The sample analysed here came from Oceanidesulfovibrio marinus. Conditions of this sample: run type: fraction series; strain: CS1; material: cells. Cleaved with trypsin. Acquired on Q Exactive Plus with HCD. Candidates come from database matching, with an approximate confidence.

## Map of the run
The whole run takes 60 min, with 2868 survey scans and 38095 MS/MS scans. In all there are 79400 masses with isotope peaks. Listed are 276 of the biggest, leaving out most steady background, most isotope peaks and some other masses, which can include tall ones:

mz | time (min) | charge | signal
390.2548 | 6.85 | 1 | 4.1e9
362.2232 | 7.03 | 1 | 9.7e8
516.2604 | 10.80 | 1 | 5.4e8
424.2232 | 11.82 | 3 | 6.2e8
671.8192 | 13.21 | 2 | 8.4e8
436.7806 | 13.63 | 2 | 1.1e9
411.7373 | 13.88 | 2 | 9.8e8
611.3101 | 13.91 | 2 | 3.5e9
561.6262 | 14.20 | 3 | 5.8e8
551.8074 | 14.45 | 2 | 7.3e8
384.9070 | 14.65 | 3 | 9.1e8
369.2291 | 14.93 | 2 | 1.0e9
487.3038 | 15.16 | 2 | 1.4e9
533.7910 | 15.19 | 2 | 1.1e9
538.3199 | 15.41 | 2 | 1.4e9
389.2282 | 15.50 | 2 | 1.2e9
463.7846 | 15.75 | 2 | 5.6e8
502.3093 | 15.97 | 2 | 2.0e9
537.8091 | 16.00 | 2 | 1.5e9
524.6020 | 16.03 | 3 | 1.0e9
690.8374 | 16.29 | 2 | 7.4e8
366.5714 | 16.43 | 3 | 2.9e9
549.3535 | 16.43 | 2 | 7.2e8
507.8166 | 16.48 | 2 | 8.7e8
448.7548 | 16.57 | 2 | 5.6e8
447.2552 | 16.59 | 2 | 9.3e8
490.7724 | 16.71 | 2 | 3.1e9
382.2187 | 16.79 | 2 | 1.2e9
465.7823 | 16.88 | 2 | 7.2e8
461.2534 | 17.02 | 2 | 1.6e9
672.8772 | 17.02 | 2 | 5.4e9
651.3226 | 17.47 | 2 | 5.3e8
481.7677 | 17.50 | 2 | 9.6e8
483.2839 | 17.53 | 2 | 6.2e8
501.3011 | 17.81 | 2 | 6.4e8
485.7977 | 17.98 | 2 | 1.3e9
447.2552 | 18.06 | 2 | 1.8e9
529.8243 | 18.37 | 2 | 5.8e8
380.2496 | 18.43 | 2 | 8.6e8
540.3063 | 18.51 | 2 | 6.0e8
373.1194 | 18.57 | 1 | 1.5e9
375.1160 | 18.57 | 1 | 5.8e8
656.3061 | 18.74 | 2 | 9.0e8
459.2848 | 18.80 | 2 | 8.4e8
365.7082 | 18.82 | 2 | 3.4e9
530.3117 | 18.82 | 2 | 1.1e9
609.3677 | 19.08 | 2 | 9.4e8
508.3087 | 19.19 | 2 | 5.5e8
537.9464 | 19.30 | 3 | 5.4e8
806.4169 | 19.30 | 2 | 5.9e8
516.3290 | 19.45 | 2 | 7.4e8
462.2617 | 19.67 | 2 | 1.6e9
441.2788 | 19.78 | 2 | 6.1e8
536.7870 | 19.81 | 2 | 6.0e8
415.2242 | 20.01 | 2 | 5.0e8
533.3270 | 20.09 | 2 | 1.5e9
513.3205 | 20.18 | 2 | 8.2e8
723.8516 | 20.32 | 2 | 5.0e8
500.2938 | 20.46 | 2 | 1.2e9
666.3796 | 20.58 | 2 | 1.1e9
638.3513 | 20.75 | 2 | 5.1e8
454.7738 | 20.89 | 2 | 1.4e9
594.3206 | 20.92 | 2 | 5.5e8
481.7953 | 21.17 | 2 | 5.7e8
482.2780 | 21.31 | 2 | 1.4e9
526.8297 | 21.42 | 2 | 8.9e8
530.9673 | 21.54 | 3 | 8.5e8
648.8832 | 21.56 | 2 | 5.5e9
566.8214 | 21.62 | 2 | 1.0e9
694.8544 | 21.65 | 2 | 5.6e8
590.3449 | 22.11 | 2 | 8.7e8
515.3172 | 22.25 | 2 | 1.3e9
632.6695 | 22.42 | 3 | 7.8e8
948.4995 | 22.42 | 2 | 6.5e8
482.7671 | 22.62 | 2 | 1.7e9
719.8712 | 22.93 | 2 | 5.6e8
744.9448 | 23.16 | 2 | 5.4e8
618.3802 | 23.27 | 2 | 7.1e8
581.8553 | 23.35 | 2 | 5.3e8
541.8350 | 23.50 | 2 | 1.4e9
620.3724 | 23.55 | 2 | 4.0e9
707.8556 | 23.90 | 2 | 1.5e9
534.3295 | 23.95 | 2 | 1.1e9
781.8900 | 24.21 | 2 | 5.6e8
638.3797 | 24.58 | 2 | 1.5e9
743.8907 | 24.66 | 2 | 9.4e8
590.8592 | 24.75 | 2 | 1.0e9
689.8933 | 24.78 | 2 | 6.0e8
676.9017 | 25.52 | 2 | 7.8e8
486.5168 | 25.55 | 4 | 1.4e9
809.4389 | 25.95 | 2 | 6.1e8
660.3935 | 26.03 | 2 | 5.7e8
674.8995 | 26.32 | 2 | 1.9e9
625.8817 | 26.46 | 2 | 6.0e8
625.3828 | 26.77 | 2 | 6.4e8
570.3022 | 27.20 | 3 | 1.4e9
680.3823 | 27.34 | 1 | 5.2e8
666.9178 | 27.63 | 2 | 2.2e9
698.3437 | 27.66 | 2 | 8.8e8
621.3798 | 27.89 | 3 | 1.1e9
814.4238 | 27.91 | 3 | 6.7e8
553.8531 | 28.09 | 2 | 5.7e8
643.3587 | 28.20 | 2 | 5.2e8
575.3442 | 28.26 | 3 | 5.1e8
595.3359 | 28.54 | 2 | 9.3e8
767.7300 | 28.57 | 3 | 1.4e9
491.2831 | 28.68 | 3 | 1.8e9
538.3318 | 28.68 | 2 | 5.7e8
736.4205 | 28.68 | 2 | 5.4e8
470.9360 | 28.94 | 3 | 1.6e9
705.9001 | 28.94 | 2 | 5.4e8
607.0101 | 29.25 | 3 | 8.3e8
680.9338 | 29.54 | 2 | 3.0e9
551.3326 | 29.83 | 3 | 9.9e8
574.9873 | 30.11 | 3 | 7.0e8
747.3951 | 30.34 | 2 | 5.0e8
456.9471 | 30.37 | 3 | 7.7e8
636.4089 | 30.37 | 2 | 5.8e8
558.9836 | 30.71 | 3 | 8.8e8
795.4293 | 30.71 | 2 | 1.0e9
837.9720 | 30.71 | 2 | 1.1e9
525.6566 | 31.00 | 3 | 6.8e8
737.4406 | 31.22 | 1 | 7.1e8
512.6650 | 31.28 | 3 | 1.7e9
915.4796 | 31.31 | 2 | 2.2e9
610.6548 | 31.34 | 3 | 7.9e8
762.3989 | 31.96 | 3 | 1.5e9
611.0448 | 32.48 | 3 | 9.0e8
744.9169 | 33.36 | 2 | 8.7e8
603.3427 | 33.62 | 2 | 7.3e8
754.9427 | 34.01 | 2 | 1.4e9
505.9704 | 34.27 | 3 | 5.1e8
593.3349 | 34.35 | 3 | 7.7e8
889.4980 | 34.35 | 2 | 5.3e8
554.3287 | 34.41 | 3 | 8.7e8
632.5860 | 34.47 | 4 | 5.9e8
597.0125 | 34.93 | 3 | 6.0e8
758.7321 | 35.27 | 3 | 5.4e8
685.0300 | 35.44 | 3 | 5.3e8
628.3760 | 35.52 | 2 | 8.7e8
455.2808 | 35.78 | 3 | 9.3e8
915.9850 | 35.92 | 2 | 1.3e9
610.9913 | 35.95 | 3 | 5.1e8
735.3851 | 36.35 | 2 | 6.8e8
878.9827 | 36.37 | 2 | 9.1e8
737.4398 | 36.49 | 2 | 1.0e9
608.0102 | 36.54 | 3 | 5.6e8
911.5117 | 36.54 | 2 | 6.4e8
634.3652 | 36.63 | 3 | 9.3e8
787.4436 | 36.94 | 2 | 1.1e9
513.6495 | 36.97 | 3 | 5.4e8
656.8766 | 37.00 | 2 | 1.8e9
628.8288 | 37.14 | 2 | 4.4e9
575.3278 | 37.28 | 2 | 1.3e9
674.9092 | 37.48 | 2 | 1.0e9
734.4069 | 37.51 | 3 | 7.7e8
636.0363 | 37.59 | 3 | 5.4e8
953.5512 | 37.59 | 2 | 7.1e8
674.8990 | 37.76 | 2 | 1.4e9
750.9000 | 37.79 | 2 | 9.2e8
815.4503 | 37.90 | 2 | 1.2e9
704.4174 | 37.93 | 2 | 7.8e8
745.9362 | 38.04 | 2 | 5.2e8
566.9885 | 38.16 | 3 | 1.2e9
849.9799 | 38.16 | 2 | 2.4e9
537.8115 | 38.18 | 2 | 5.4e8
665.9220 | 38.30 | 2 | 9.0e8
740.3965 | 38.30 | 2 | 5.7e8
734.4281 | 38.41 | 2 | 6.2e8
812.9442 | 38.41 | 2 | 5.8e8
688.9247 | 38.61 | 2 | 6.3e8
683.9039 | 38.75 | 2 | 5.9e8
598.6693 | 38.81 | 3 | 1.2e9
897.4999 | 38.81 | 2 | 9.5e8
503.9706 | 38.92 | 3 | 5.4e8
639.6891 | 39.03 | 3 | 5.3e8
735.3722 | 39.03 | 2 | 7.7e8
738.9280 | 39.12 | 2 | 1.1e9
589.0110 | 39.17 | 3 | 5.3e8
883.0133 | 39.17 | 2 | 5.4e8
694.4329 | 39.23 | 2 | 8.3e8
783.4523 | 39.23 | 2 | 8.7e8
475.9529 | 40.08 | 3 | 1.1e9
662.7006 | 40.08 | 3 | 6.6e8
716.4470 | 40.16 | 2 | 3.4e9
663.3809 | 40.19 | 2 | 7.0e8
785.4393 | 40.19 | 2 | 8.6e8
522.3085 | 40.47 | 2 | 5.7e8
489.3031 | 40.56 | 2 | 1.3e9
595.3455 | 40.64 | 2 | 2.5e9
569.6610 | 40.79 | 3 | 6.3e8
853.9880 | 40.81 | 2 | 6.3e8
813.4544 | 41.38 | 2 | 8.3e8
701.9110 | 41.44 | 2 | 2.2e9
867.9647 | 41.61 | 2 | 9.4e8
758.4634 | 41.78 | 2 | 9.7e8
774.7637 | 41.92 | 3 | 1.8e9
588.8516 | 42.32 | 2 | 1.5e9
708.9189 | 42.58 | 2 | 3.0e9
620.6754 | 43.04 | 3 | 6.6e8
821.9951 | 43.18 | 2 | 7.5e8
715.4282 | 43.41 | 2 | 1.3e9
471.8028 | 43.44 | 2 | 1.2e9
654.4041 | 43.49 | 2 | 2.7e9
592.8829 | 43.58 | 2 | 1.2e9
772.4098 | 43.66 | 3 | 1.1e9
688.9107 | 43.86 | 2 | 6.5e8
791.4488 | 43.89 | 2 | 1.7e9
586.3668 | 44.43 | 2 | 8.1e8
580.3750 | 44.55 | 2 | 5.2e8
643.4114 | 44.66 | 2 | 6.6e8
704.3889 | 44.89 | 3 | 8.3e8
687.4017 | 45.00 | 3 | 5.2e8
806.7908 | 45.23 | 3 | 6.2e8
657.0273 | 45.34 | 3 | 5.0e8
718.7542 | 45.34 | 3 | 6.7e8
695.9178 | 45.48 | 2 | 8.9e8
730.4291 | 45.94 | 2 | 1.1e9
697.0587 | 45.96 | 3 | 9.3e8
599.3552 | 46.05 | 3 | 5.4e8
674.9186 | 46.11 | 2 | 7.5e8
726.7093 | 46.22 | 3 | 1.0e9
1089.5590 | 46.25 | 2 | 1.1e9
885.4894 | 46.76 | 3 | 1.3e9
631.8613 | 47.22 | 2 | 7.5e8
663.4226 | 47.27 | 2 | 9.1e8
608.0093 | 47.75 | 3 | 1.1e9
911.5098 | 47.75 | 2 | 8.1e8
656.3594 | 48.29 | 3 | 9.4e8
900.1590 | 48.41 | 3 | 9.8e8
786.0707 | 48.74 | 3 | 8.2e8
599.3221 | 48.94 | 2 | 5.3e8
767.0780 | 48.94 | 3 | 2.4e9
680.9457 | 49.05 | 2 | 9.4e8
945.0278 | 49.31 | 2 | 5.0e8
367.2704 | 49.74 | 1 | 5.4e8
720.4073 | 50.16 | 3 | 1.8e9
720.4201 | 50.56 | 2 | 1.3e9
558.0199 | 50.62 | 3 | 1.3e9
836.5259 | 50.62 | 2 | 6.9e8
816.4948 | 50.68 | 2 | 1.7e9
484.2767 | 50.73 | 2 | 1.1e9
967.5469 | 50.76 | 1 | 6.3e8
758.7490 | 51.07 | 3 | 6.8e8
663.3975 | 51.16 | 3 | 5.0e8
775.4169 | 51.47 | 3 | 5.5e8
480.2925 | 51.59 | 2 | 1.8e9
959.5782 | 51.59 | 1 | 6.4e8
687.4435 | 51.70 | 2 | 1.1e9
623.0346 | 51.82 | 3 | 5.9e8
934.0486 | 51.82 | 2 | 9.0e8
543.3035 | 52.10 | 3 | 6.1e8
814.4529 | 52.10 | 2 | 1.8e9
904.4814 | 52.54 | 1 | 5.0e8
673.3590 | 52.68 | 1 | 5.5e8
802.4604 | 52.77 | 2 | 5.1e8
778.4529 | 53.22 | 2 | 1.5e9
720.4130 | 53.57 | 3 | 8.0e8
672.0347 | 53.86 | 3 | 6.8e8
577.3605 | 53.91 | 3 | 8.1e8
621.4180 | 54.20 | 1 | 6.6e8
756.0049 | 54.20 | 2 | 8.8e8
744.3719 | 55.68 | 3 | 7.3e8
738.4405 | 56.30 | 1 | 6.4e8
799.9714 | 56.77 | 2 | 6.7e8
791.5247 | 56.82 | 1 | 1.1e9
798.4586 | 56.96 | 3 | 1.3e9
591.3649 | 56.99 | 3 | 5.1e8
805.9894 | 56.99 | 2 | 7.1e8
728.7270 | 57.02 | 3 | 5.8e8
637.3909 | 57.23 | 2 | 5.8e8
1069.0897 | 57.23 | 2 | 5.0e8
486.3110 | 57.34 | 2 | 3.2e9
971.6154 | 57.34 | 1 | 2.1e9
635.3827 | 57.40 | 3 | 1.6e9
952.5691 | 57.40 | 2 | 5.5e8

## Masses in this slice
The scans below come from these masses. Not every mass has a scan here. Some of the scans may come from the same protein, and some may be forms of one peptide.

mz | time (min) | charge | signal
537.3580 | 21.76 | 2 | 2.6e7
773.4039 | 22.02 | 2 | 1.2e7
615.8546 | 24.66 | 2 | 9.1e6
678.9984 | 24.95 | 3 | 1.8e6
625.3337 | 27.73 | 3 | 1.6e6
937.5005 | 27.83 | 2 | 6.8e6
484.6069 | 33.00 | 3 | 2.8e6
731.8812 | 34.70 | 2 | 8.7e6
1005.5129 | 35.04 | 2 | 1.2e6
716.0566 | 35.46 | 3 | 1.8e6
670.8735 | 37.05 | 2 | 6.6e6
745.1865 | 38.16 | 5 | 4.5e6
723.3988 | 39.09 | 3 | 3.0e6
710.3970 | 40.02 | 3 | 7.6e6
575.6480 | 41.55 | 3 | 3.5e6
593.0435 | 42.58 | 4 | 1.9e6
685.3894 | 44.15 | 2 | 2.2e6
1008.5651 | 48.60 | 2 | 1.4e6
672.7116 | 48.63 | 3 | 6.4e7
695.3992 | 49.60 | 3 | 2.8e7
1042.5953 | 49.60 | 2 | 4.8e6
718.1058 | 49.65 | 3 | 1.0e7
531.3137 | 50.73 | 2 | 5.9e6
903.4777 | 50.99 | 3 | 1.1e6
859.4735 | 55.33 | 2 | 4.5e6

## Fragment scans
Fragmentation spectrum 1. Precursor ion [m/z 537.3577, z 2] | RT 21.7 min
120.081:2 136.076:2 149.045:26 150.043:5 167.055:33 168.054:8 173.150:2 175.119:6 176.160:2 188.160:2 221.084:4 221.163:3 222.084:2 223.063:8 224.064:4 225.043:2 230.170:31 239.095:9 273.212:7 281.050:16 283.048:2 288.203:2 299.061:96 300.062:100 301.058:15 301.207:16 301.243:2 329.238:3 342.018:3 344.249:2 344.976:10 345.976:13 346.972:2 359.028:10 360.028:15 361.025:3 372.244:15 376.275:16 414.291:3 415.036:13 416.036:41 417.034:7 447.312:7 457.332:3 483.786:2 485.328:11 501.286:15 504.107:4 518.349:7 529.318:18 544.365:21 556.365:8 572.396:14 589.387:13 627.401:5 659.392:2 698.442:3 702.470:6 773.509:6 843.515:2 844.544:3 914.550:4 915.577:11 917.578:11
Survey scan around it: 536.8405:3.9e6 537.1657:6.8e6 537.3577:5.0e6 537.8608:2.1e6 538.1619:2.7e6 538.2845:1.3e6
Ranked matches:
* [TMT6plex]-AAIAAAK[TMT6plex], 0.99
Protein: Probable transcriptional regulatory protein DQK91_09010 (DQK91_09010, A0A6P1ZJ55)
Marked peaks: 376.275 y(1)+; 447.312 y(2)+; 518.349 y(3)+; 589.387 y(4)+; 702.470 y(5)+; 773.509 y(6)+; 301.207 b(1)+; 372.244 b(2)+; 485.328 b(3)+; 556.365 b(4)+; 627.401 b(5)+; 698.442 b(6)+; 273.212 a(1)+; 344.249 a(2)+; 457.332 a(3)+; 230.170 whole tag

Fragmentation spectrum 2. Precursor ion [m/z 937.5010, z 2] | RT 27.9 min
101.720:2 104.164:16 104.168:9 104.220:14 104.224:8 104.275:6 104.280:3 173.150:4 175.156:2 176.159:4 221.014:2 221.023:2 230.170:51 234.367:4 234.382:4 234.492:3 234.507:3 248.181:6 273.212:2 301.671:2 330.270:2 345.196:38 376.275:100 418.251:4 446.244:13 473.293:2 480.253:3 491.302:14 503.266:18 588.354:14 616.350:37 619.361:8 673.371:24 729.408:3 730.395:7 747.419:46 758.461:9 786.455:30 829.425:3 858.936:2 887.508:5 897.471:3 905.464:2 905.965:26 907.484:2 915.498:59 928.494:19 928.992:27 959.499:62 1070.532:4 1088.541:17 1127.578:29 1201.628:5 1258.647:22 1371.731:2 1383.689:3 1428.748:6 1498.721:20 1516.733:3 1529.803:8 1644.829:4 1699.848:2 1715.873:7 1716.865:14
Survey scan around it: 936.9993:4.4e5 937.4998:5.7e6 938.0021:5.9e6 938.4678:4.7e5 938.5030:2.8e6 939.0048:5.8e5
Ranked matches:
* [TMT6plex]-DTGIGIEPDQQDK[TMT6plex], 0.99
Protein: Sensory/regulatory protein RpfC (DQK91_20235, A0A6P1ZCD9)
Marked peaks: 376.275 y(1)+; 491.302 y(2)+; 619.361 y(3)+; 747.419 y(4)+; 959.499 y(6)+; 480.253 y(6)++; 1088.541 y(7)+; 1201.628 y(8)+; 1258.647 y(9)+; 1371.731 y(10)+; 1428.748 y(11)+; 1529.803 y(12)+; 345.196 b(1)+; 446.244 b(2)+; 503.266 b(3)+; 616.350 b(4)+; 673.371 b(5)+; 786.455 b(6)+; 915.498 b(7)+; 1127.578 b(9)+; 1383.689 b(11)+; 1498.721 b(12)+; 473.293 y(2)-H2O+; 729.408 y(4)-H2O+; 730.395 y(4)-NH3+; 1070.532 y(7)-H2O+; 418.251 a(2)+; 588.354 a(4)+; 758.461 a(6)+; 887.508 a(7)+; 928.494 p-H2O++; 928.992 p-NH3++; 230.170 whole tag

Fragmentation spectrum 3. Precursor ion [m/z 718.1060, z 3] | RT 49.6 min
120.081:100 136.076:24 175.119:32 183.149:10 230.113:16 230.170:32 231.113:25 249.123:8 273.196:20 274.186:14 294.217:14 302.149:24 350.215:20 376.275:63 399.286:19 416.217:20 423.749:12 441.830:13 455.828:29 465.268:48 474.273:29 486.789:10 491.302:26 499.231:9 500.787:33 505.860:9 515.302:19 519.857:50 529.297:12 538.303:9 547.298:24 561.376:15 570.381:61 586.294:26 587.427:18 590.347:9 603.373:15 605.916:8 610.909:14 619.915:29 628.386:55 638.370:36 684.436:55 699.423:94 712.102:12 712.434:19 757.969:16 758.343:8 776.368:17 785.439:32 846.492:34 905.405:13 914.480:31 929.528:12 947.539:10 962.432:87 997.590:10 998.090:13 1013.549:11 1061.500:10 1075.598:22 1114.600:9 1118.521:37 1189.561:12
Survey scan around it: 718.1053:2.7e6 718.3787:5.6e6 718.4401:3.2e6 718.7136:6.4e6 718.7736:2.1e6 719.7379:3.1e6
Ranked matches:
* [TMT6plex]-K[TMT6plex]PLIQTVEFFDK[TMT6plex], 0.99
Protein: Protein HflC (hflC, A0A6P1ZMA4)
Marked peaks: 376.275 y(1)+; 491.302 y(2)+; 638.370 y(3)+; 785.439 y(4)+; 914.480 y(5)+; 1013.549 y(6)+; 1114.600 y(7)+; 587.427 b(1)+; 294.217 b(1)++; 399.286 b(3)++; 455.828 b(4)++; 519.857 b(5)++; 570.381 b(6)++; 619.915 b(7)++; 684.436 b(8)++; 757.969 b(9)++; 474.273 y(2)-NH3+; 561.376 b(6)-H2O++; 610.909 b(7)-H2O++; 712.102 p-H2O+++; 712.434 p-NH3+++; 230.113 int. QT; 120.081 imm. F; 230.170 whole tag

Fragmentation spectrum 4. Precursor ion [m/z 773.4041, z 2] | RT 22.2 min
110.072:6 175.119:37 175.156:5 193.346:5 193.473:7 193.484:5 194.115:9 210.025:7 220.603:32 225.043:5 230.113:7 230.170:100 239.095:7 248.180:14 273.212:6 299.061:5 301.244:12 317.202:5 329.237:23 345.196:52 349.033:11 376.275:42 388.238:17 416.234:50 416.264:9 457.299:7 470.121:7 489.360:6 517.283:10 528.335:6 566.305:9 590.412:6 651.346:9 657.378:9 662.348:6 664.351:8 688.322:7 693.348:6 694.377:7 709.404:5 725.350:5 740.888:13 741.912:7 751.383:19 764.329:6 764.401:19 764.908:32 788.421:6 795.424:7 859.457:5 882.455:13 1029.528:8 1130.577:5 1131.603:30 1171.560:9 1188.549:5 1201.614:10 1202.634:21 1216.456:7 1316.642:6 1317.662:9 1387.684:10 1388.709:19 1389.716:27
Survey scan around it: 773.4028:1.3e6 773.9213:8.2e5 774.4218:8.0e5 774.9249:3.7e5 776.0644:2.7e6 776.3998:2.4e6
Ranked matches:
* [TMT6plex]-DATFSTGC[Carbamidomethyl]TK[TMT6plex], 0.99
Protein: DUF89 family protein (DQK91_10205, A0A6P1ZHA8)
Marked peaks: 376.275 y(1)+; 694.377 y(4)+; 795.424 y(5)+; 882.455 y(6)+; 1029.528 y(7)+; 1130.577 y(8)+; 1201.614 y(9)+; 345.196 b(1)+; 416.234 b(2)+; 517.283 b(3)+; 664.351 b(4)+; 751.383 b(5)+; 317.202 a(1)+; 388.238 a(2)+; 764.401 p-H2O++; 230.170 whole tag; 764.908 p-H2O++ iso1

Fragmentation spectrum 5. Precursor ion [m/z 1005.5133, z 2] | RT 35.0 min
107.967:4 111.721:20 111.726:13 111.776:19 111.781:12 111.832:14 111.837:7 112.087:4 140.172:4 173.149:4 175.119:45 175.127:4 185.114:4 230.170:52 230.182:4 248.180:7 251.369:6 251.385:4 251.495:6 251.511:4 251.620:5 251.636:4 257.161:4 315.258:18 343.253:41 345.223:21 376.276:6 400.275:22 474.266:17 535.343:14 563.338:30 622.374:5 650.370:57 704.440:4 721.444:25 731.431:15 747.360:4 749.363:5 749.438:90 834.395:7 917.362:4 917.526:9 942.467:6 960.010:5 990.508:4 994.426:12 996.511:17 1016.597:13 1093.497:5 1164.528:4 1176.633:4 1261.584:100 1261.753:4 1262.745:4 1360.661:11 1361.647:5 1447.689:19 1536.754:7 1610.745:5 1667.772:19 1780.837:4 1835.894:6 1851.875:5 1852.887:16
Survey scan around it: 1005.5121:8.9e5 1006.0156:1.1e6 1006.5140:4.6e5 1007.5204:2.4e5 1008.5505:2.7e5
Ranked matches:
* [TMT6plex]-LGYSVPAVC[Carbamidomethyl]SSGEEAVR, 0.99
Protein: Sensory/regulatory protein RpfC (DQK91_20235, A0A6P1ZCD9)
Marked peaks: 175.119 y(1)+; 345.223 y(3)+; 474.266 y(4)+; 747.360 y(7)+; 834.395 y(8)+; 994.426 y(9)+; 1093.497 y(10)+; 1164.528 y(11)+; 1261.584 y(12)+; 1360.661 y(13)+; 1447.689 y(14)+; 1610.745 y(15)+; 1667.772 y(16)+; 343.253 b(1)+; 400.275 b(2)+; 563.338 b(3)+; 650.370 b(4)+; 749.438 b(5)+; 917.526 b(7)+; 1016.597 b(8)+; 1176.633 b(9)+; 1536.754 b(13)+; 1835.894 b(16)+; 257.161 y(2)-NH3+; 731.431 b(5)-H2O+; 315.258 a(1)+; 535.343 a(3)+; 622.374 a(4)+; 721.444 a(5)+; 996.511 p-H2O++; 112.087 imm. R-NH3; 230.170 whole tag

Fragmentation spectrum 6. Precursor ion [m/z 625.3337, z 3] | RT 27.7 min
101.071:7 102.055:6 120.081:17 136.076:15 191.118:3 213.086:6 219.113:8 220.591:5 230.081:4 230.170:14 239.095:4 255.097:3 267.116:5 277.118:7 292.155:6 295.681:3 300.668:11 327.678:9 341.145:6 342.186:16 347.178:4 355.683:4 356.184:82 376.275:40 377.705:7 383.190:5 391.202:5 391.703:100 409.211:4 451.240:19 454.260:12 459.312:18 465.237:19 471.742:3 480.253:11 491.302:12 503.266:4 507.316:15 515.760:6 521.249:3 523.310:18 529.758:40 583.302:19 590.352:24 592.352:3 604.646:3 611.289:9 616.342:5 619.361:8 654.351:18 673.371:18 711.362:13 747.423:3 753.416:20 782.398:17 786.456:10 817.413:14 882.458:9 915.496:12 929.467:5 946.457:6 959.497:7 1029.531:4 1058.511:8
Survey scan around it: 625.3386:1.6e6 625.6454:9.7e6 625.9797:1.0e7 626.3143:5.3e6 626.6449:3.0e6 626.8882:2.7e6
The same neutral mass as scan 2, in a different charge state and at about the same time. The peaks in common include scan 2's b(6)+, b(7)+, y(1)+, y(2)+, y(3)+, y(4)+, y(6)+ and y(6)++.
Ranked matches:
* [TMT6plex]-DTGIGIEPDQQDK[TMT6plex], 0.99
Protein: Sensory/regulatory protein RpfC (DQK91_20235, A0A6P1ZCD9)
Marked peaks: 376.275 y(1)+; 491.302 y(2)+; 619.361 y(3)+; 747.423 y(4)+; 959.497 y(6)+; 480.253 y(6)++; 503.266 b(3)+; 673.371 b(5)+; 786.456 b(6)+; 915.496 b(7)+; 471.742 y(6)-NH3++; 101.071 imm. Q; 102.055 imm. E; 230.170 whole tag
Probably co-isolated: [TMT6plex]-SHEQAFEYMM[Oxidation]K[TMT6plex], 3+, precursor 625.64. Ions: 454.260 b(2)+; 523.310 y(2)+; 583.302 b(3)+; 654.351 y(3)+; 711.362 b(4)+; 782.398 b(5)+; 817.413 y(4)+; 929.467 b(6)+; 946.457 y(5)+; 1058.511 b(7)+

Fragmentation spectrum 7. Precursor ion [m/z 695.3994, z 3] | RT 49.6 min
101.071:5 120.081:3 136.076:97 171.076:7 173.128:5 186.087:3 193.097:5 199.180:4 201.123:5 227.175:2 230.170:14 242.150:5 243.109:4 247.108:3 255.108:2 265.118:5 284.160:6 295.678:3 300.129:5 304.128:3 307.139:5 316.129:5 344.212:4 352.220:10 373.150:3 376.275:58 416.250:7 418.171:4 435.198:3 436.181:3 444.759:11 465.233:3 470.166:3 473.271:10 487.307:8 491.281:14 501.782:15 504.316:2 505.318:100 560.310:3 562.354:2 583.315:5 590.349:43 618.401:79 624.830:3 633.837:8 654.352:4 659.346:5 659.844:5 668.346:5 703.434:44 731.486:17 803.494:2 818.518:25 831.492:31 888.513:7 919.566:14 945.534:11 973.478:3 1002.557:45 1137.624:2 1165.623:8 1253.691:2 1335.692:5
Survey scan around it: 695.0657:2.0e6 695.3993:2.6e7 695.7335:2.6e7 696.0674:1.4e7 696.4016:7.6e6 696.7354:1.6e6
Ranked matches:
* [TMT6plex]-NFVIQGGGYTSLLEK[TMT6plex], 0.99
Protein: Peptidyl-prolyl cis-trans isomerase (DQK91_15620, A0A6P1ZEP9)
Marked peaks: 376.275 y(1)+; 505.318 y(2)+; 618.401 y(3)+; 731.486 y(4)+; 818.518 y(5)+; 919.566 y(6)+; 1253.691 y(10)+; 344.212 b(1)+; 491.281 b(2)+; 590.349 b(3)+; 703.434 b(4)+; 831.492 b(5)+; 888.513 b(6)+; 945.534 b(7)+; 1002.557 b(8)+; 1165.623 b(9)+; 487.307 y(2)-H2O+; 473.271 b(2)-H2O+; 1335.692 b(11)-H2O+; 562.354 a(3)+; 803.494 a(5)+; 1137.624 a(9)+; 173.128 int. SL-CO; 186.087 int. QG; 199.180 int. LL-CO; 201.123 int. SL; 227.175 int. LL; 242.150 int. IQ; 243.109 int. QGG; 247.108 int. YT-H2O; 265.118 int. YT; 300.129 int. QGGG; 465.233 int. YTSL; 101.071 imm. Q; 120.081 imm. F; 136.076 imm. Y; 230.170 whole tag

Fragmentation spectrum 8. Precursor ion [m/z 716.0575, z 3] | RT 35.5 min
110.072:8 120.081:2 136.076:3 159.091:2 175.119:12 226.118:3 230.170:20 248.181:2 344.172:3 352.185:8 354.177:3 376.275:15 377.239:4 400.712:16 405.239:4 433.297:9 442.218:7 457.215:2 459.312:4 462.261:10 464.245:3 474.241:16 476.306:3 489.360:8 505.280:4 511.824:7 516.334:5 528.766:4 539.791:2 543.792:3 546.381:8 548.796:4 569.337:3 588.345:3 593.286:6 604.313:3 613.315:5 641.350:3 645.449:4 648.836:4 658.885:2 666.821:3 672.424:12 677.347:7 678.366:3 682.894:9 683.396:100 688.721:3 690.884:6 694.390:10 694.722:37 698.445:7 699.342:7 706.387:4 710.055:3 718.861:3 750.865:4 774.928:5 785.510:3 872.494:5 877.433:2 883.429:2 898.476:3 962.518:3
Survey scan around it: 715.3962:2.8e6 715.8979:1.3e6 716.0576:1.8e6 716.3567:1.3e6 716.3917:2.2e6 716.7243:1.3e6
Ranked matches:
* [TMT6plex]-LALETDHSEAGM[Oxidation]VLGK[TMT6plex] at M+1, 0.90
Protein: HDOD domain-containing protein (E8L03_12905, A0ABX6NGM0)
Marked peaks: 376.275 y(1)+; 433.297 y(2)+; 546.381 y(3)+; 645.449 y(4)+; 872.494 b(6)+; 505.280 b(7)++; 548.796 b(8)++; 613.315 b(9)++; 648.836 b(10)++; 677.347 b(11)++; 750.865 b(12)++; 785.510 y(6)-CH4SO+; 539.791 b(8)-H2O++; 604.313 b(9)-H2O++; 694.390 p-CH4SO+++; 710.055 p-NH3+++; 110.072 imm. H; 230.170 whole tag; 694.722 p-CH4SO+++ iso1

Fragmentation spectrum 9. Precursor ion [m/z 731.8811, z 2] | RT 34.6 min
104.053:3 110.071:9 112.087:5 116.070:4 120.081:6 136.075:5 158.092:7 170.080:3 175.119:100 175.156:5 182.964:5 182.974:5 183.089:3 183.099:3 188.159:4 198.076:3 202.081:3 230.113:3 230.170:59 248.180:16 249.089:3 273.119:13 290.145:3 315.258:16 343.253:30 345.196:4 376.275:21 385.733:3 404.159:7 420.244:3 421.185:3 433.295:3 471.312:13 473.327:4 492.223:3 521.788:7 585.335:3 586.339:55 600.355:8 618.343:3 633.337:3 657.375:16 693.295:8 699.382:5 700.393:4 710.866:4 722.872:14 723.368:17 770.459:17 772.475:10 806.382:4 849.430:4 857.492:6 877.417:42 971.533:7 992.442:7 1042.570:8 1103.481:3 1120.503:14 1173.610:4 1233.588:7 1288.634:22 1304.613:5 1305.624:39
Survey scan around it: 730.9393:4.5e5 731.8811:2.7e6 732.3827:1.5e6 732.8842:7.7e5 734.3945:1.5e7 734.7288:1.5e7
Ranked matches:
* [TMT6plex]-LQDAISNAMDR, 0.99
Protein: Flagellar hook-length control protein FliK (E8L03_07845, A0ABX6NGW7)
Marked peaks: 175.119 y(1)+; 290.145 y(2)+; 421.185 y(3)+; 492.223 y(4)+; 693.295 y(6)+; 806.382 y(7)+; 877.417 y(8)+; 992.442 y(9)+; 1120.503 y(10)+; 343.253 b(1)+; 471.312 b(2)+; 586.339 b(3)+; 657.375 b(4)+; 770.459 b(5)+; 857.492 b(6)+; 971.533 b(7)+; 1042.570 b(8)+; 1173.610 b(9)+; 1288.634 b(10)+; 158.092 y(1)-NH3+; 273.119 y(2)-NH3+; 404.159 y(3)-NH3+; 1103.481 y(10)-NH3+; 315.258 a(1)+; 722.872 p-H2O++; 723.368 p-NH3++; 202.081 int. SN; 104.053 imm. M; 112.087 imm. R-NH3; 230.170 whole tag

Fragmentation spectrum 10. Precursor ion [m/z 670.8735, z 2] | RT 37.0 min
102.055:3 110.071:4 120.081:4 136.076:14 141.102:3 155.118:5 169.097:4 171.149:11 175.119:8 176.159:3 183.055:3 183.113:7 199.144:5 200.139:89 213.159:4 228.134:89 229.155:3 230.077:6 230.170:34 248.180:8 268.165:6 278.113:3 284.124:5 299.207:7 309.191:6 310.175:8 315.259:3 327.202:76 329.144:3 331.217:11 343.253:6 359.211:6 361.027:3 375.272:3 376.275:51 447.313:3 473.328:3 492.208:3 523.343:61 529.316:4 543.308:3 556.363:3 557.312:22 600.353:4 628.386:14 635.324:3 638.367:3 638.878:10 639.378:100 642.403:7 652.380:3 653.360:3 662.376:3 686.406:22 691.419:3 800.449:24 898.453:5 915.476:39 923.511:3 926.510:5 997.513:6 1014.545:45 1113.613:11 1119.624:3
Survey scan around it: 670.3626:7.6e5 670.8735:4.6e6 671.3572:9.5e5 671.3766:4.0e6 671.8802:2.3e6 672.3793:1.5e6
Ranked matches:
* NLVVDNYFK[TMT6plex], 0.99
Protein: Protein HflC (hflC, A0A6P1ZMA4)
Marked peaks: 376.275 y(1)+; 523.343 y(2)+; 686.406 y(3)+; 800.449 y(4)+; 915.476 y(5)+; 1014.545 y(6)+; 1113.613 y(7)+; 557.312 y(7)++; 228.134 b(2)+; 327.202 b(3)+; 898.453 y(5)-NH3+; 997.513 y(6)-NH3+; 309.191 b(3)-H2O+; 310.175 b(3)-NH3+; 200.139 a(2)+; 299.207 a(3)+; 171.149 int. VV-CO; 199.144 int. VV; 213.159 int. LV; 230.077 int. DN; 278.113 int. NY; 329.144 int. VDN; 492.208 int. VDNY; 120.081 imm. F; 136.076 imm. Y; 230.170 whole tag

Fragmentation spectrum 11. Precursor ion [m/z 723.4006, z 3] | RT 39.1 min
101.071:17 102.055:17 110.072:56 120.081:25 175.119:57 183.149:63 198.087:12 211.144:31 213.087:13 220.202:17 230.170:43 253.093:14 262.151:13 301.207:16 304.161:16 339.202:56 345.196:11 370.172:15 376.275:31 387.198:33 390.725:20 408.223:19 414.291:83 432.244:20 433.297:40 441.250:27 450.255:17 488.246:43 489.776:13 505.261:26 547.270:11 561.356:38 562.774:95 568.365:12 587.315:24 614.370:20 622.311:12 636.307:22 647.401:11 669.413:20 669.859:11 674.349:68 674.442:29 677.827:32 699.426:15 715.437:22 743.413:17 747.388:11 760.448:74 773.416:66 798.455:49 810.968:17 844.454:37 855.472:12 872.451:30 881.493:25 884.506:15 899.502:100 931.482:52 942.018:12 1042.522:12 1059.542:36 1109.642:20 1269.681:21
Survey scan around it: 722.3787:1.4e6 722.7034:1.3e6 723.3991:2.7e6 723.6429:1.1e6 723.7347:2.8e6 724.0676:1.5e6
Ranked matches:
* [TMT6plex]-ALPGTETPIQSAVSVTPDR, 0.99
Protein: Prepilin-type N-terminal cleavage/methylation domain-containing protein (DQK91_00665, A0A6P1ZKK0)
Marked peaks: 175.119 y(1)+; 387.198 y(3)+; 488.246 y(4)+; 587.315 y(5)+; 674.349 y(6)+; 773.416 y(7)+; 844.454 y(8)+; 931.482 y(9)+; 1059.542 y(10)+; 1269.681 y(12)+; 301.207 b(1)+; 414.291 b(2)+; 568.365 b(4)+; 669.413 b(5)+; 798.455 b(6)+; 899.502 b(7)+; 1109.642 b(9)+; 370.172 y(3)-NH3+; 1042.522 y(10)-NH3+; 881.493 b(7)-H2O+; 183.149 int. LP-CO; 211.144 int. LP; 213.087 int. PD; 339.202 int. PIQ; 101.071 imm. Q; 102.055 imm. E; 230.170 whole tag

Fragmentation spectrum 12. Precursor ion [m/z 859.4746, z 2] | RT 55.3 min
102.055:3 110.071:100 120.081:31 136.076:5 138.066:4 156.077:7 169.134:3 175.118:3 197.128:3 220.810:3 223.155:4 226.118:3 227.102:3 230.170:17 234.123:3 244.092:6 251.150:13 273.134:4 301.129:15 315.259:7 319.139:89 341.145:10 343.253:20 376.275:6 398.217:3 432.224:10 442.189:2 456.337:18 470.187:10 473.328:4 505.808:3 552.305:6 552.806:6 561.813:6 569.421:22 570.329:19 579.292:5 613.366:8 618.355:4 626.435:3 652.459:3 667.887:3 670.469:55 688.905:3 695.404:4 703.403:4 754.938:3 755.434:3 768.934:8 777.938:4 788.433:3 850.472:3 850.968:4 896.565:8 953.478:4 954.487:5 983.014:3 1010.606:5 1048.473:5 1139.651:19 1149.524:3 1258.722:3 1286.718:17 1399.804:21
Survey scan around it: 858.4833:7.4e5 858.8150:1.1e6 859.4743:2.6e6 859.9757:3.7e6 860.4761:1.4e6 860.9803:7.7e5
Ranked matches:
* [TMT6plex]-LLLTPENEFLHY, 0.99
Protein: Protein HflC (hflC, A0A6P1ZMA4)
Marked peaks: 319.139 y(2)+; 432.224 y(3)+; 579.292 y(4)+; 1048.473 y(8)+; 1149.524 y(9)+; 343.253 b(1)+; 456.337 b(2)+; 569.421 b(3)+; 670.469 b(4)+; 896.565 b(6)+; 1010.606 b(7)+; 1139.651 b(8)+; 1286.718 b(9)+; 1399.804 b(10)+; 768.934 b(11)++; 301.129 y(2)-H2O+; 652.459 b(4)-H2O+; 315.259 a(1)+; 1258.722 a(9)+; 850.472 p-H2O++; 223.155 int. LH-CO; 227.102 int. PE; 244.092 int. EN; 251.150 int. LH; 341.145 int. PEN; 398.217 int. FLH; 442.189 int. TPEN; 470.187 int. PENE; 102.055 imm. E; 110.071 imm. H; 120.081 imm. F; 136.076 imm. Y; 230.170 whole tag; 850.968 p-H2O++ iso1

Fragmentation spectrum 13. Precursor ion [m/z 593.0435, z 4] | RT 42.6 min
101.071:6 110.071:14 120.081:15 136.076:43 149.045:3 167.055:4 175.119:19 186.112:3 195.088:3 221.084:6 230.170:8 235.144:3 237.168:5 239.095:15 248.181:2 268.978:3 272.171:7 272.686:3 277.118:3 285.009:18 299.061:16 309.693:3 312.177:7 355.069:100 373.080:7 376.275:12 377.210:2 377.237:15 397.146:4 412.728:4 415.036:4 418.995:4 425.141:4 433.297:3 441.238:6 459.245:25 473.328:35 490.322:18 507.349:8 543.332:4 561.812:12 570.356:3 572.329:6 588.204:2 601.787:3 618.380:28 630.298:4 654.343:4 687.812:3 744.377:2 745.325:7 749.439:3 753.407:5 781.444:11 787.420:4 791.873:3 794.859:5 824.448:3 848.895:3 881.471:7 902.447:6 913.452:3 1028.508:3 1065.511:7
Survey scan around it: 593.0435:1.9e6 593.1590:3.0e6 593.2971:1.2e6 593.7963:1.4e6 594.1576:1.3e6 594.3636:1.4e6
Ranked matches:
* [TMT6plex]-FLQYVDDGHYDNTIFHR, 0.99
Protein: Peptidyl-prolyl cis-trans isomerase (DQK91_15620, A0A6P1ZEP9)
Marked peaks: 175.119 y(1)+; 312.177 y(2)+; 459.245 y(3)+; 572.329 y(4)+; 787.420 y(6)+; 902.447 y(7)+; 1065.511 y(8)+; 601.787 y(9)++; 630.298 y(10)++; 687.812 y(11)++; 745.325 y(12)++; 794.859 y(13)++; 377.237 b(1)+; 490.322 b(2)+; 618.380 b(3)+; 781.444 b(4)+; 791.873 b(11)++; 848.895 b(12)++; 441.238 y(3)-H2O+; 195.088 int. GH; 425.141 int. DDGH; 101.071 imm. Q; 110.071 imm. H; 120.081 imm. F; 136.076 imm. Y; 230.170 whole tag

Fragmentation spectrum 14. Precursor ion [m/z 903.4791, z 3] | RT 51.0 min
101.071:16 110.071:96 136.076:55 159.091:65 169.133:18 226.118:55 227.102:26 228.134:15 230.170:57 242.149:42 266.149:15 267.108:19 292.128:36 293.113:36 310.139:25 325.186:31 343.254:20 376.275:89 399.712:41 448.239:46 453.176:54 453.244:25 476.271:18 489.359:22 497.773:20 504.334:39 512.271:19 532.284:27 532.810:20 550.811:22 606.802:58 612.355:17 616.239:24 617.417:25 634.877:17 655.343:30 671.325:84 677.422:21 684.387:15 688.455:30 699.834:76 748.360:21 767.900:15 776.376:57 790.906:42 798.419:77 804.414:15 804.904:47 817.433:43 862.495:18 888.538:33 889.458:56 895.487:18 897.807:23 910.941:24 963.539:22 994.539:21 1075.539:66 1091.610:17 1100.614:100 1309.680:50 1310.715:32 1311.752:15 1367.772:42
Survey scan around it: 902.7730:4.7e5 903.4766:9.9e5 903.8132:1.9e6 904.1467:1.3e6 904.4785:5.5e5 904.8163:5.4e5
Ranked matches:
* [TMT6plex]-SSWADLWHEGPLPDAEALQK[TMT6plex], 0.99
Protein: DUF89 family protein (DQK91_10205, A0A6P1ZHA8)
Marked peaks: 376.275 y(1)+; 504.334 y(2)+; 617.417 y(3)+; 688.455 y(4)+; 888.538 y(6)+; 1100.614 y(8)+; 550.811 y(8)++; 1367.772 y(11)+; 684.387 y(11)++; 817.433 y(13)++; 776.376 b(5)+; 889.458 b(6)+; 1075.539 b(7)+; 606.802 b(8)++; 671.325 b(9)++; 699.834 b(10)++; 748.360 b(11)++; 804.904 b(12)++; 910.941 b(14)++; 242.149 int. LQ; 267.108 int. HE; 101.071 imm. Q; 110.071 imm. H; 159.091 imm. W; 230.170 whole tag

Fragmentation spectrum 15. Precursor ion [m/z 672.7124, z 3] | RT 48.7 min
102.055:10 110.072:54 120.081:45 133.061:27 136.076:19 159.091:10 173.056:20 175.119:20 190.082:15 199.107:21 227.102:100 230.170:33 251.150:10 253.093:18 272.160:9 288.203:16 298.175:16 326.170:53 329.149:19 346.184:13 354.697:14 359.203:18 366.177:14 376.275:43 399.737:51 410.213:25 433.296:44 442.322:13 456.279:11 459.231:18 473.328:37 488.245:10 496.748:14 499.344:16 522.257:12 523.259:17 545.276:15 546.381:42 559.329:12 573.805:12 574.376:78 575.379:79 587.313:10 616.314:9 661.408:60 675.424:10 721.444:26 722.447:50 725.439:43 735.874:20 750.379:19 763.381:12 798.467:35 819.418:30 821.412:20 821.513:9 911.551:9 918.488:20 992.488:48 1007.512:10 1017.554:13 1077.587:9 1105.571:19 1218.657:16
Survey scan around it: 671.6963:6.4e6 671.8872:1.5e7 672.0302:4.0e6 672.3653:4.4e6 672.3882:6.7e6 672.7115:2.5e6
Ranked matches:
* [TMT6plex]-AEDAFTAGILHDIGK[TMT6plex], 0.99
Protein: HDOD domain-containing protein (E8L03_12905, A0ABX6NGM0)
Marked peaks: 376.275 y(1)+; 433.296 y(2)+; 546.381 y(3)+; 661.408 y(4)+; 798.467 y(5)+; 399.737 y(5)++; 911.551 y(6)+; 456.279 y(6)++; 545.276 b(3)+; 616.314 b(4)+; 763.381 b(5)+; 992.488 b(8)+; 1105.571 b(9)+; 1218.657 b(10)+; 735.874 b(12)++; 366.177 int. LHD; 102.055 imm. E; 110.072 imm. H; 120.081 imm. F; 230.170 whole tag

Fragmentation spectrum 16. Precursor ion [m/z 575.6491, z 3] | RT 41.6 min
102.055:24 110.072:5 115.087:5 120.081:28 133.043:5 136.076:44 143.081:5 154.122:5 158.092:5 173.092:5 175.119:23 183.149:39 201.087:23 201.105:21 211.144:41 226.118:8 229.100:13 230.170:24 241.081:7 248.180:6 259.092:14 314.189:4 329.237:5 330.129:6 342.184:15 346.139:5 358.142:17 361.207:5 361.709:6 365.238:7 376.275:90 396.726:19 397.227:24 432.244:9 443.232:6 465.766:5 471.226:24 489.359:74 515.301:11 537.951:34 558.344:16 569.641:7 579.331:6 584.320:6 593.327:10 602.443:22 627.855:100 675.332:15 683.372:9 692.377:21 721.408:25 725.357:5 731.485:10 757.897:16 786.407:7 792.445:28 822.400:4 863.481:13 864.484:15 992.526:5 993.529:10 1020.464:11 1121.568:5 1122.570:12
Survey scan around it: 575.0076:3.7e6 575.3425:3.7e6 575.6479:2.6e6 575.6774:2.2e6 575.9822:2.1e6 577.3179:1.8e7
Ranked matches:
* [TMT6plex]-FTAM[Oxidation]VRVGENLSR, 0.40
* anything else, 0.60
Protein: Lytic transglycosylase domain-containing protein (DQK91_17540, A0A6P1ZC74), if the peptide is right
Marked peaks: 175.119 y(1)+; 675.332 y(6)+; 465.766 y(8)++; 515.301 y(9)++; 158.092 y(1)-NH3+; 569.641 p-H2O+++; 102.055 imm. E; 120.081 imm. F; 230.170 whole tag
Probably co-isolated: [TMT6plex]-VATGYAAEEILK[TMT6plex], 3+, precursor 575.01. Ions: 376.275 y(1)+; 489.359 y(2)+; 558.344 b(4)+; 602.443 y(3)+; 721.408 b(5)+; 731.485 y(4)+; 792.445 b(6)+; 863.481 b(7)+; 992.526 b(8)+; 1121.568 b(9)+

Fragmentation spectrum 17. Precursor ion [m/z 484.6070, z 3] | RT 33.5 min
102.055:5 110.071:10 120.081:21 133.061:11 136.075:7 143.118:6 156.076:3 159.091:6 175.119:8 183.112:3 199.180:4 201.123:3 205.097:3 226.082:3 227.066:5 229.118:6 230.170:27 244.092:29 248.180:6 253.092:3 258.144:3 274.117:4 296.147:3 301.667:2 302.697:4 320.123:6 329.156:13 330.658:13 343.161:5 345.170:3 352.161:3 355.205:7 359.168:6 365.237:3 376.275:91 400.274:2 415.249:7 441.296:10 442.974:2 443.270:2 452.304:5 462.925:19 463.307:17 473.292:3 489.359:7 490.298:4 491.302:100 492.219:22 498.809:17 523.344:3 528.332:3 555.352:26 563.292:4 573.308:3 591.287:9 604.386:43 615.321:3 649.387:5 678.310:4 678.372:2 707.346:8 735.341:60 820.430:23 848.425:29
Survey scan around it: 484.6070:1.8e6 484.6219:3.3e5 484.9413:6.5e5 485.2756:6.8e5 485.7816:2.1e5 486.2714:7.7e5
Ranked matches: none found

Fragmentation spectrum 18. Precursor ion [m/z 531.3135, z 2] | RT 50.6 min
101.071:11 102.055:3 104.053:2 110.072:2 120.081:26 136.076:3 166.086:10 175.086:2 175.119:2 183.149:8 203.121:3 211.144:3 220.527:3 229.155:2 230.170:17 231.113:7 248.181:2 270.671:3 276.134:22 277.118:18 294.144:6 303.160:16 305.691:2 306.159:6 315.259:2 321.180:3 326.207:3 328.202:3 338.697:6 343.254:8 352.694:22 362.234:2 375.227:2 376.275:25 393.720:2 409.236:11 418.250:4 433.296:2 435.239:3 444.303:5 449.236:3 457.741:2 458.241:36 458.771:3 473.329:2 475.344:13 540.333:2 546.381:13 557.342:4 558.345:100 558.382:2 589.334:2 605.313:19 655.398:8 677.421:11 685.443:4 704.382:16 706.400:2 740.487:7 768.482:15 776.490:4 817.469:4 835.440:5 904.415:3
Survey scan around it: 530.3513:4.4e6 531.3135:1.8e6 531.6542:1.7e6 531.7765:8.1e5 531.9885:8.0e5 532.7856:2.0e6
Ranked matches:
* [TMT6plex]-ITNPLQF, 0.99
Protein: Protein HflC (hflC, A0A6P1ZMA4)
Marked peaks: 166.086 y(1)+; 294.144 y(2)+; 343.254 b(1)+; 444.303 b(2)+; 558.345 b(3)+; 655.398 b(4)+; 768.482 b(5)+; 276.134 y(2)-H2O+; 277.118 y(2)-NH3+; 540.333 b(3)-H2O+; 315.259 a(1)+; 740.487 a(5)+; 101.071 imm. Q; 120.081 imm. F; 230.170 whole tag

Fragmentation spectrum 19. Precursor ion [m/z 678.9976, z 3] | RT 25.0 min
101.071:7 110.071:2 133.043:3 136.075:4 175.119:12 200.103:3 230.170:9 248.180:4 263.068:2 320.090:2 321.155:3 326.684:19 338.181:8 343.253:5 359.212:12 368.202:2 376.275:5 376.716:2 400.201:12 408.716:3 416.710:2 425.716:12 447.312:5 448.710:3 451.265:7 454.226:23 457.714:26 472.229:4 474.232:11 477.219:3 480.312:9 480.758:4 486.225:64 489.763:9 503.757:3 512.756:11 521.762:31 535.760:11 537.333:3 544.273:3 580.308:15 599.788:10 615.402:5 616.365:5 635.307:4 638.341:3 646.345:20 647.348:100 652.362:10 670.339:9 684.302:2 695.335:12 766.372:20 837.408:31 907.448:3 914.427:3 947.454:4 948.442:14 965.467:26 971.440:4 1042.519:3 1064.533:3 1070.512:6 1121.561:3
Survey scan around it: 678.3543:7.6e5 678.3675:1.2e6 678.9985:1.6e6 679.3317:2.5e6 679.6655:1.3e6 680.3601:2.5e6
Ranked matches:
* [TMT6plex]-LHGDM[Oxidation]DGVQAADEIYR, 0.99
Protein: Sensory/regulatory protein RpfC (DQK91_20235, A0A6P1ZCD9)
Marked peaks: 175.119 y(1)+; 338.181 y(2)+; 451.265 y(3)+; 580.308 y(4)+; 695.335 y(5)+; 766.372 y(6)+; 837.408 y(7)+; 965.467 y(8)+; 1064.533 y(9)+; 1121.561 y(10)+; 343.253 b(1)+; 480.312 b(2)+; 537.333 b(3)+; 652.362 b(4)+; 326.684 b(4)++; 400.201 b(5)++; 914.427 b(6)+; 457.714 b(6)++; 971.440 b(7)+; 486.225 b(7)++; 1070.512 b(8)+; 535.760 b(8)++; 599.788 b(9)++; 635.307 b(10)++; 321.155 y(2)-NH3+; 947.454 y(8)-H2O+; 948.442 y(8)-NH3+; 474.232 y(8)-H2O++; 448.710 b(6)-H2O++; 907.448 b(7)-CH4SO+; 477.219 b(7)-H2O++; 1042.519 a(8)+; 200.103 int. QA; 263.068 int. DM[Oxidation]; 320.090 int. GDM[Oxidation]; 101.071 imm. Q; 110.071 imm. H; 136.075 imm. Y; 230.170 whole tag

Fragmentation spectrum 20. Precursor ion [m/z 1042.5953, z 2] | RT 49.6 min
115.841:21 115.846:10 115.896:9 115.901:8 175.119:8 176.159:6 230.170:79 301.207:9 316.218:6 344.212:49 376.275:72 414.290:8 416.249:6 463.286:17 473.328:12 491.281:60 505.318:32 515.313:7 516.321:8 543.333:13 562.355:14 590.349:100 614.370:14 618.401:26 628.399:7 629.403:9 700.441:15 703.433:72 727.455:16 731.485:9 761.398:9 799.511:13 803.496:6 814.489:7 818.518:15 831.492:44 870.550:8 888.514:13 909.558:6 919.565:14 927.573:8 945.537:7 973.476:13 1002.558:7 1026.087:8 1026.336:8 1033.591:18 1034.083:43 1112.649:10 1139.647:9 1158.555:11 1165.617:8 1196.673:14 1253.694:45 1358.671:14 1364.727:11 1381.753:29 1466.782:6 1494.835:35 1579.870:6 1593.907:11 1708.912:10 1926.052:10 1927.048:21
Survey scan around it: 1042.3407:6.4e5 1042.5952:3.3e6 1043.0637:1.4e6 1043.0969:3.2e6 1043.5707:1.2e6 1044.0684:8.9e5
Same neutral mass as scan 7, at another charge and at about the same time. Recurring here: that scan's b(9)+, y(1)+, y(2)+, y(3)+, y(4)+, y(5)+, y(6)+ and y(10)+.
Ranked matches:
* [TMT6plex]-NFVIQGGGYTSLLEK[TMT6plex], 0.99
Protein: Peptidyl-prolyl cis-trans isomerase (DQK91_15620, A0A6P1ZEP9)
Marked peaks: 376.275 y(1)+; 505.318 y(2)+; 618.401 y(3)+; 731.485 y(4)+; 818.518 y(5)+; 919.565 y(6)+; 1139.647 y(8)+; 1196.673 y(9)+; 1253.694 y(10)+; 1381.753 y(11)+; 1494.835 y(12)+; 1593.907 y(13)+; 344.212 b(1)+; 491.281 b(2)+; 590.349 b(3)+; 703.433 b(4)+; 831.492 b(5)+; 888.514 b(6)+; 945.537 b(7)+; 1002.558 b(8)+; 1165.617 b(9)+; 1466.782 b(12)+; 1579.870 b(13)+; 1708.912 b(14)+; 1364.727 y(11)-NH3+; 316.218 a(1)+; 463.286 a(2)+; 562.355 a(3)+; 803.496 a(5)+; 1033.591 p-H2O++; 1034.083 p-NH3++; 230.170 whole tag

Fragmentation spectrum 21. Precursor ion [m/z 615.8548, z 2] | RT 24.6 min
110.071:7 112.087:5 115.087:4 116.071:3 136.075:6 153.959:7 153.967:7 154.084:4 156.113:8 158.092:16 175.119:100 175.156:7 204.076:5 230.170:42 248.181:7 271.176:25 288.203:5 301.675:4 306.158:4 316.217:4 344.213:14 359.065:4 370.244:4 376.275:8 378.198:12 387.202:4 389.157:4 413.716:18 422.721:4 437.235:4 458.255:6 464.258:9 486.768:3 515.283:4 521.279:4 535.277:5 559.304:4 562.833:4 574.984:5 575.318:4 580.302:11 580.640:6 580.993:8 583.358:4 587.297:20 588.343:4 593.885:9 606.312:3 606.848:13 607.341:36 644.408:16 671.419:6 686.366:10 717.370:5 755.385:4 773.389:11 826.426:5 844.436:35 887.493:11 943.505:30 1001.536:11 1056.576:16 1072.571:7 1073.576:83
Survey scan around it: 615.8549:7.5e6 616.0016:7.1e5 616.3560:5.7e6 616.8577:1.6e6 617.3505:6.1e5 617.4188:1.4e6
Ranked matches:
* [TMT6plex]-NNEVSAVLR, 0.99
Protein: Flagellar hook-length control protein FliK (E8L03_07845, A0ABX6NGW7)
Marked peaks: 175.119 y(1)+; 288.203 y(2)+; 644.408 y(6)+; 887.493 y(8)+; 344.213 b(1)+; 458.255 b(2)+; 587.297 b(3)+; 686.366 b(4)+; 844.436 b(6)+; 943.505 b(7)+; 158.092 y(1)-NH3+; 271.176 y(2)-NH3+; 370.244 y(3)-NH3+; 755.385 b(5)-H2O+; 826.426 b(6)-H2O+; 316.217 a(1)+; 559.304 a(3)+; 606.848 p-H2O++; 607.341 p-NH3++; 112.087 imm. R-NH3; 230.170 whole tag

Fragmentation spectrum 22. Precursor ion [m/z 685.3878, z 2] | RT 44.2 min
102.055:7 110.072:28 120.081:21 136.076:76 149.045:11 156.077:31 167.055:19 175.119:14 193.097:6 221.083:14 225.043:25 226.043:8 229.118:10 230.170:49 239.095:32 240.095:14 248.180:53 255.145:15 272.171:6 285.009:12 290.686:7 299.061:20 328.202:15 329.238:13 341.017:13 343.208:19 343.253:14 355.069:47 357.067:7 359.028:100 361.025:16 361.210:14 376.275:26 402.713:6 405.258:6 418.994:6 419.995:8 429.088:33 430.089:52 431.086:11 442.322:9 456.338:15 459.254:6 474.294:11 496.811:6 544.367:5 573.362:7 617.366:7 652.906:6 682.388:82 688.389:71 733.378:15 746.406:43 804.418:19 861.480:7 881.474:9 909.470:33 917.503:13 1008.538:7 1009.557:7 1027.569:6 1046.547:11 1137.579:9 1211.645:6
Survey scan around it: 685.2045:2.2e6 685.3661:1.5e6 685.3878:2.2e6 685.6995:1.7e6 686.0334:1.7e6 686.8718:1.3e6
Ranked matches:
* [TMT6plex]-MLVDPLEAPR, 0.99
Protein: Phospholipase (DQK91_10585, A0A6P1ZH04)
Marked peaks: 175.119 y(1)+; 272.171 y(2)+; 343.208 y(3)+; 682.388 y(6)+; 1009.557 y(9)+; 361.210 b(1)+; 474.294 b(2)+; 573.362 b(3)+; 688.389 b(4)+; 1027.569 b(7)+; 255.145 y(2)-NH3+; 102.055 imm. E; 230.170 whole tag

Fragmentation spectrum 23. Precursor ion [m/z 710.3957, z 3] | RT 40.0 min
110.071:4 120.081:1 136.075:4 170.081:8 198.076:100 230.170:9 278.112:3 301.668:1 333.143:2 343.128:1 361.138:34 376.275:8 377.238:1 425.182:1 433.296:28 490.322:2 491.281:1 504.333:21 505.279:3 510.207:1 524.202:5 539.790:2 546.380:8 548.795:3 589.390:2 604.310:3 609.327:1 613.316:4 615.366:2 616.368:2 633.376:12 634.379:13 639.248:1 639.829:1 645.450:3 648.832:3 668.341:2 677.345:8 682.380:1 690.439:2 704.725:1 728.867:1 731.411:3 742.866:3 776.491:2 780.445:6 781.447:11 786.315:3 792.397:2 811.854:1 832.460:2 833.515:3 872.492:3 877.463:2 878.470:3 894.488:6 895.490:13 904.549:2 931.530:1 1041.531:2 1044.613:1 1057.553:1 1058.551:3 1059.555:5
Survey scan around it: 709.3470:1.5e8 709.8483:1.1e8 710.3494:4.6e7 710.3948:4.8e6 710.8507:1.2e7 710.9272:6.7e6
Ranked matches:
* [TMT6plex]-LALETDHSEAGMVLGK[TMT6plex], 0.99
Protein: HDOD domain-containing protein (E8L03_12905, A0ABX6NGM0)
Marked peaks: 376.275 y(1)+; 433.296 y(2)+; 546.380 y(3)+; 645.450 y(4)+; 776.491 y(5)+; 833.515 y(6)+; 904.549 y(7)+; 872.492 b(6)+; 505.279 b(7)++; 548.795 b(8)++; 613.316 b(9)++; 648.832 b(10)++; 677.345 b(11)++; 742.866 b(12)++; 792.397 b(13)++; 728.867 y(12)-NH3++; 539.790 b(8)-H2O++; 604.310 b(9)-H2O++; 639.829 b(10)-H2O++; 668.341 b(11)-H2O++; 704.725 p-NH3+++; 110.071 imm. H; 230.170 whole tag

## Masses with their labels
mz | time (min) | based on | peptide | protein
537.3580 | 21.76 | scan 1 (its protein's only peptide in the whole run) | [TMT6plex]-AAIAAAK[TMT6plex] | Probable transcriptional regulatory protein DQK91_09010 (A0A6P1ZJ55) (rests on one peptide)
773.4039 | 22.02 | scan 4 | [TMT6plex]-DATFSTGC[Carbamidomethyl]TK[TMT6plex] | DUF89 family protein (A0A6P1ZHA8)
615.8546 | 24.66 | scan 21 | [TMT6plex]-NNEVSAVLR | Flagellar hook-length control protein FliK (A0ABX6NGW7)
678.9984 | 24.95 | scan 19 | [TMT6plex]-LHGDM[Oxidation]DGVQAADEIYR | Sensory/regulatory protein RpfC (A0A6P1ZCD9)
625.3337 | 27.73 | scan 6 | [TMT6plex]-DTGIGIEPDQQDK[TMT6plex] | Sensory/regulatory protein RpfC (A0A6P1ZCD9)
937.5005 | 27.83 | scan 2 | [TMT6plex]-DTGIGIEPDQQDK[TMT6plex] | Sensory/regulatory protein RpfC (A0A6P1ZCD9)
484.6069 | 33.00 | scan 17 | no label | -
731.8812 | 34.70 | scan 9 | [TMT6plex]-LQDAISNAMDR | Flagellar hook-length control protein FliK (A0ABX6NGW7)
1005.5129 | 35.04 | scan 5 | [TMT6plex]-LGYSVPAVC[Carbamidomethyl]SSGEEAVR | Sensory/regulatory protein RpfC (A0A6P1ZCD9)
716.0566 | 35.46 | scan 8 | [TMT6plex]-LALETDHSEAGM[Oxidation]VLGK[TMT6plex] at M+1 | HDOD domain-containing protein (A0ABX6NGM0)
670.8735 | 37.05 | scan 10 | NLVVDNYFK[TMT6plex] | hflC
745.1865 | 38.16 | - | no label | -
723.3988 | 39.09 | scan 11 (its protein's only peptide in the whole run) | [TMT6plex]-ALPGTETPIQSAVSVTPDR | Prepilin-type N-terminal cleavage/methylation domain-containing protein (A0A6P1ZKK0) (rests on one peptide)
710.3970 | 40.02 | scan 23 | [TMT6plex]-LALETDHSEAGMVLGK[TMT6plex] | HDOD domain-containing protein (A0ABX6NGM0)
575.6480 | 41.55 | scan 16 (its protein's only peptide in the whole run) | [TMT6plex]-FTAM[Oxidation]VRVGENLSR (only a guess) | Lytic transglycosylase domain-containing protein (A0A6P1ZC74), if the peptide is right (rests on one peptide)
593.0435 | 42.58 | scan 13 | [TMT6plex]-FLQYVDDGHYDNTIFHR | Peptidyl-prolyl cis-trans isomerase (A0A6P1ZEP9)
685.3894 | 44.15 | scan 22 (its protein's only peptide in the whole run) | [TMT6plex]-MLVDPLEAPR | Phospholipase (A0A6P1ZH04) (rests on one peptide)
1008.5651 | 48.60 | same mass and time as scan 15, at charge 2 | [TMT6plex]-AEDAFTAGILHDIGK[TMT6plex] | HDOD domain-containing protein (A0ABX6NGM0)
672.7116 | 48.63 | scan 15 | [TMT6plex]-AEDAFTAGILHDIGK[TMT6plex] | HDOD domain-containing protein (A0ABX6NGM0)
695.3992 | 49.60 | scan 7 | [TMT6plex]-NFVIQGGGYTSLLEK[TMT6plex] | Peptidyl-prolyl cis-trans isomerase (A0A6P1ZEP9)
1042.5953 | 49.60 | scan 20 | [TMT6plex]-NFVIQGGGYTSLLEK[TMT6plex] | Peptidyl-prolyl cis-trans isomerase (A0A6P1ZEP9)
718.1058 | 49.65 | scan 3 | [TMT6plex]-K[TMT6plex]PLIQTVEFFDK[TMT6plex] | hflC
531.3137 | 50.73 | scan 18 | [TMT6plex]-ITNPLQF | hflC
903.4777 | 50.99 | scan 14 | [TMT6plex]-SSWADLWHEGPLPDAEALQK[TMT6plex] | DUF89 family protein (A0A6P1ZHA8)
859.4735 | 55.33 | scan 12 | [TMT6plex]-LLLTPENEFLHY | hflC

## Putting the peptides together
- Scans 2, 5, 6 and 19: 3 peptides of Sensory/regulatory protein RpfC (DQK91_20235, A0A6P1ZCD9). These scans cover residues 32-48, 64-79 and 316-328 of its 539 residues.
- Scans 3, 10, 12 and 18: 4 peptides of Protein HflC (hflC, A0A6P1ZMA4). These scans cover residues 52-63, 82-90, 93-99 and 268-279 of its 281 residues.
- Scans 4 and 14: 2 peptides of DUF89 family protein (DQK91_10205, A0A6P1ZHA8). These scans cover residues 206-225 and 532-541 of its 585 residues.
- Scans 7, 13 and 20: 2 peptides of Peptidyl-prolyl cis-trans isomerase (DQK91_15620, A0A6P1ZEP9). These scans cover residues 31-47 and 51-65 of its 168 residues.
- Scans 8, 15 and 23: 2 peptides of HDOD domain-containing protein (E8L03_12905, A0ABX6NGM0). These scans cover residues 132-146 and 178-193 of its 283 residues.
- Scans 9 and 21: 2 peptides of Flagellar hook-length control protein FliK (E8L03_07845, A0ABX6NGW7). These scans cover residues 280-290 and 536-544 of its 647 residues.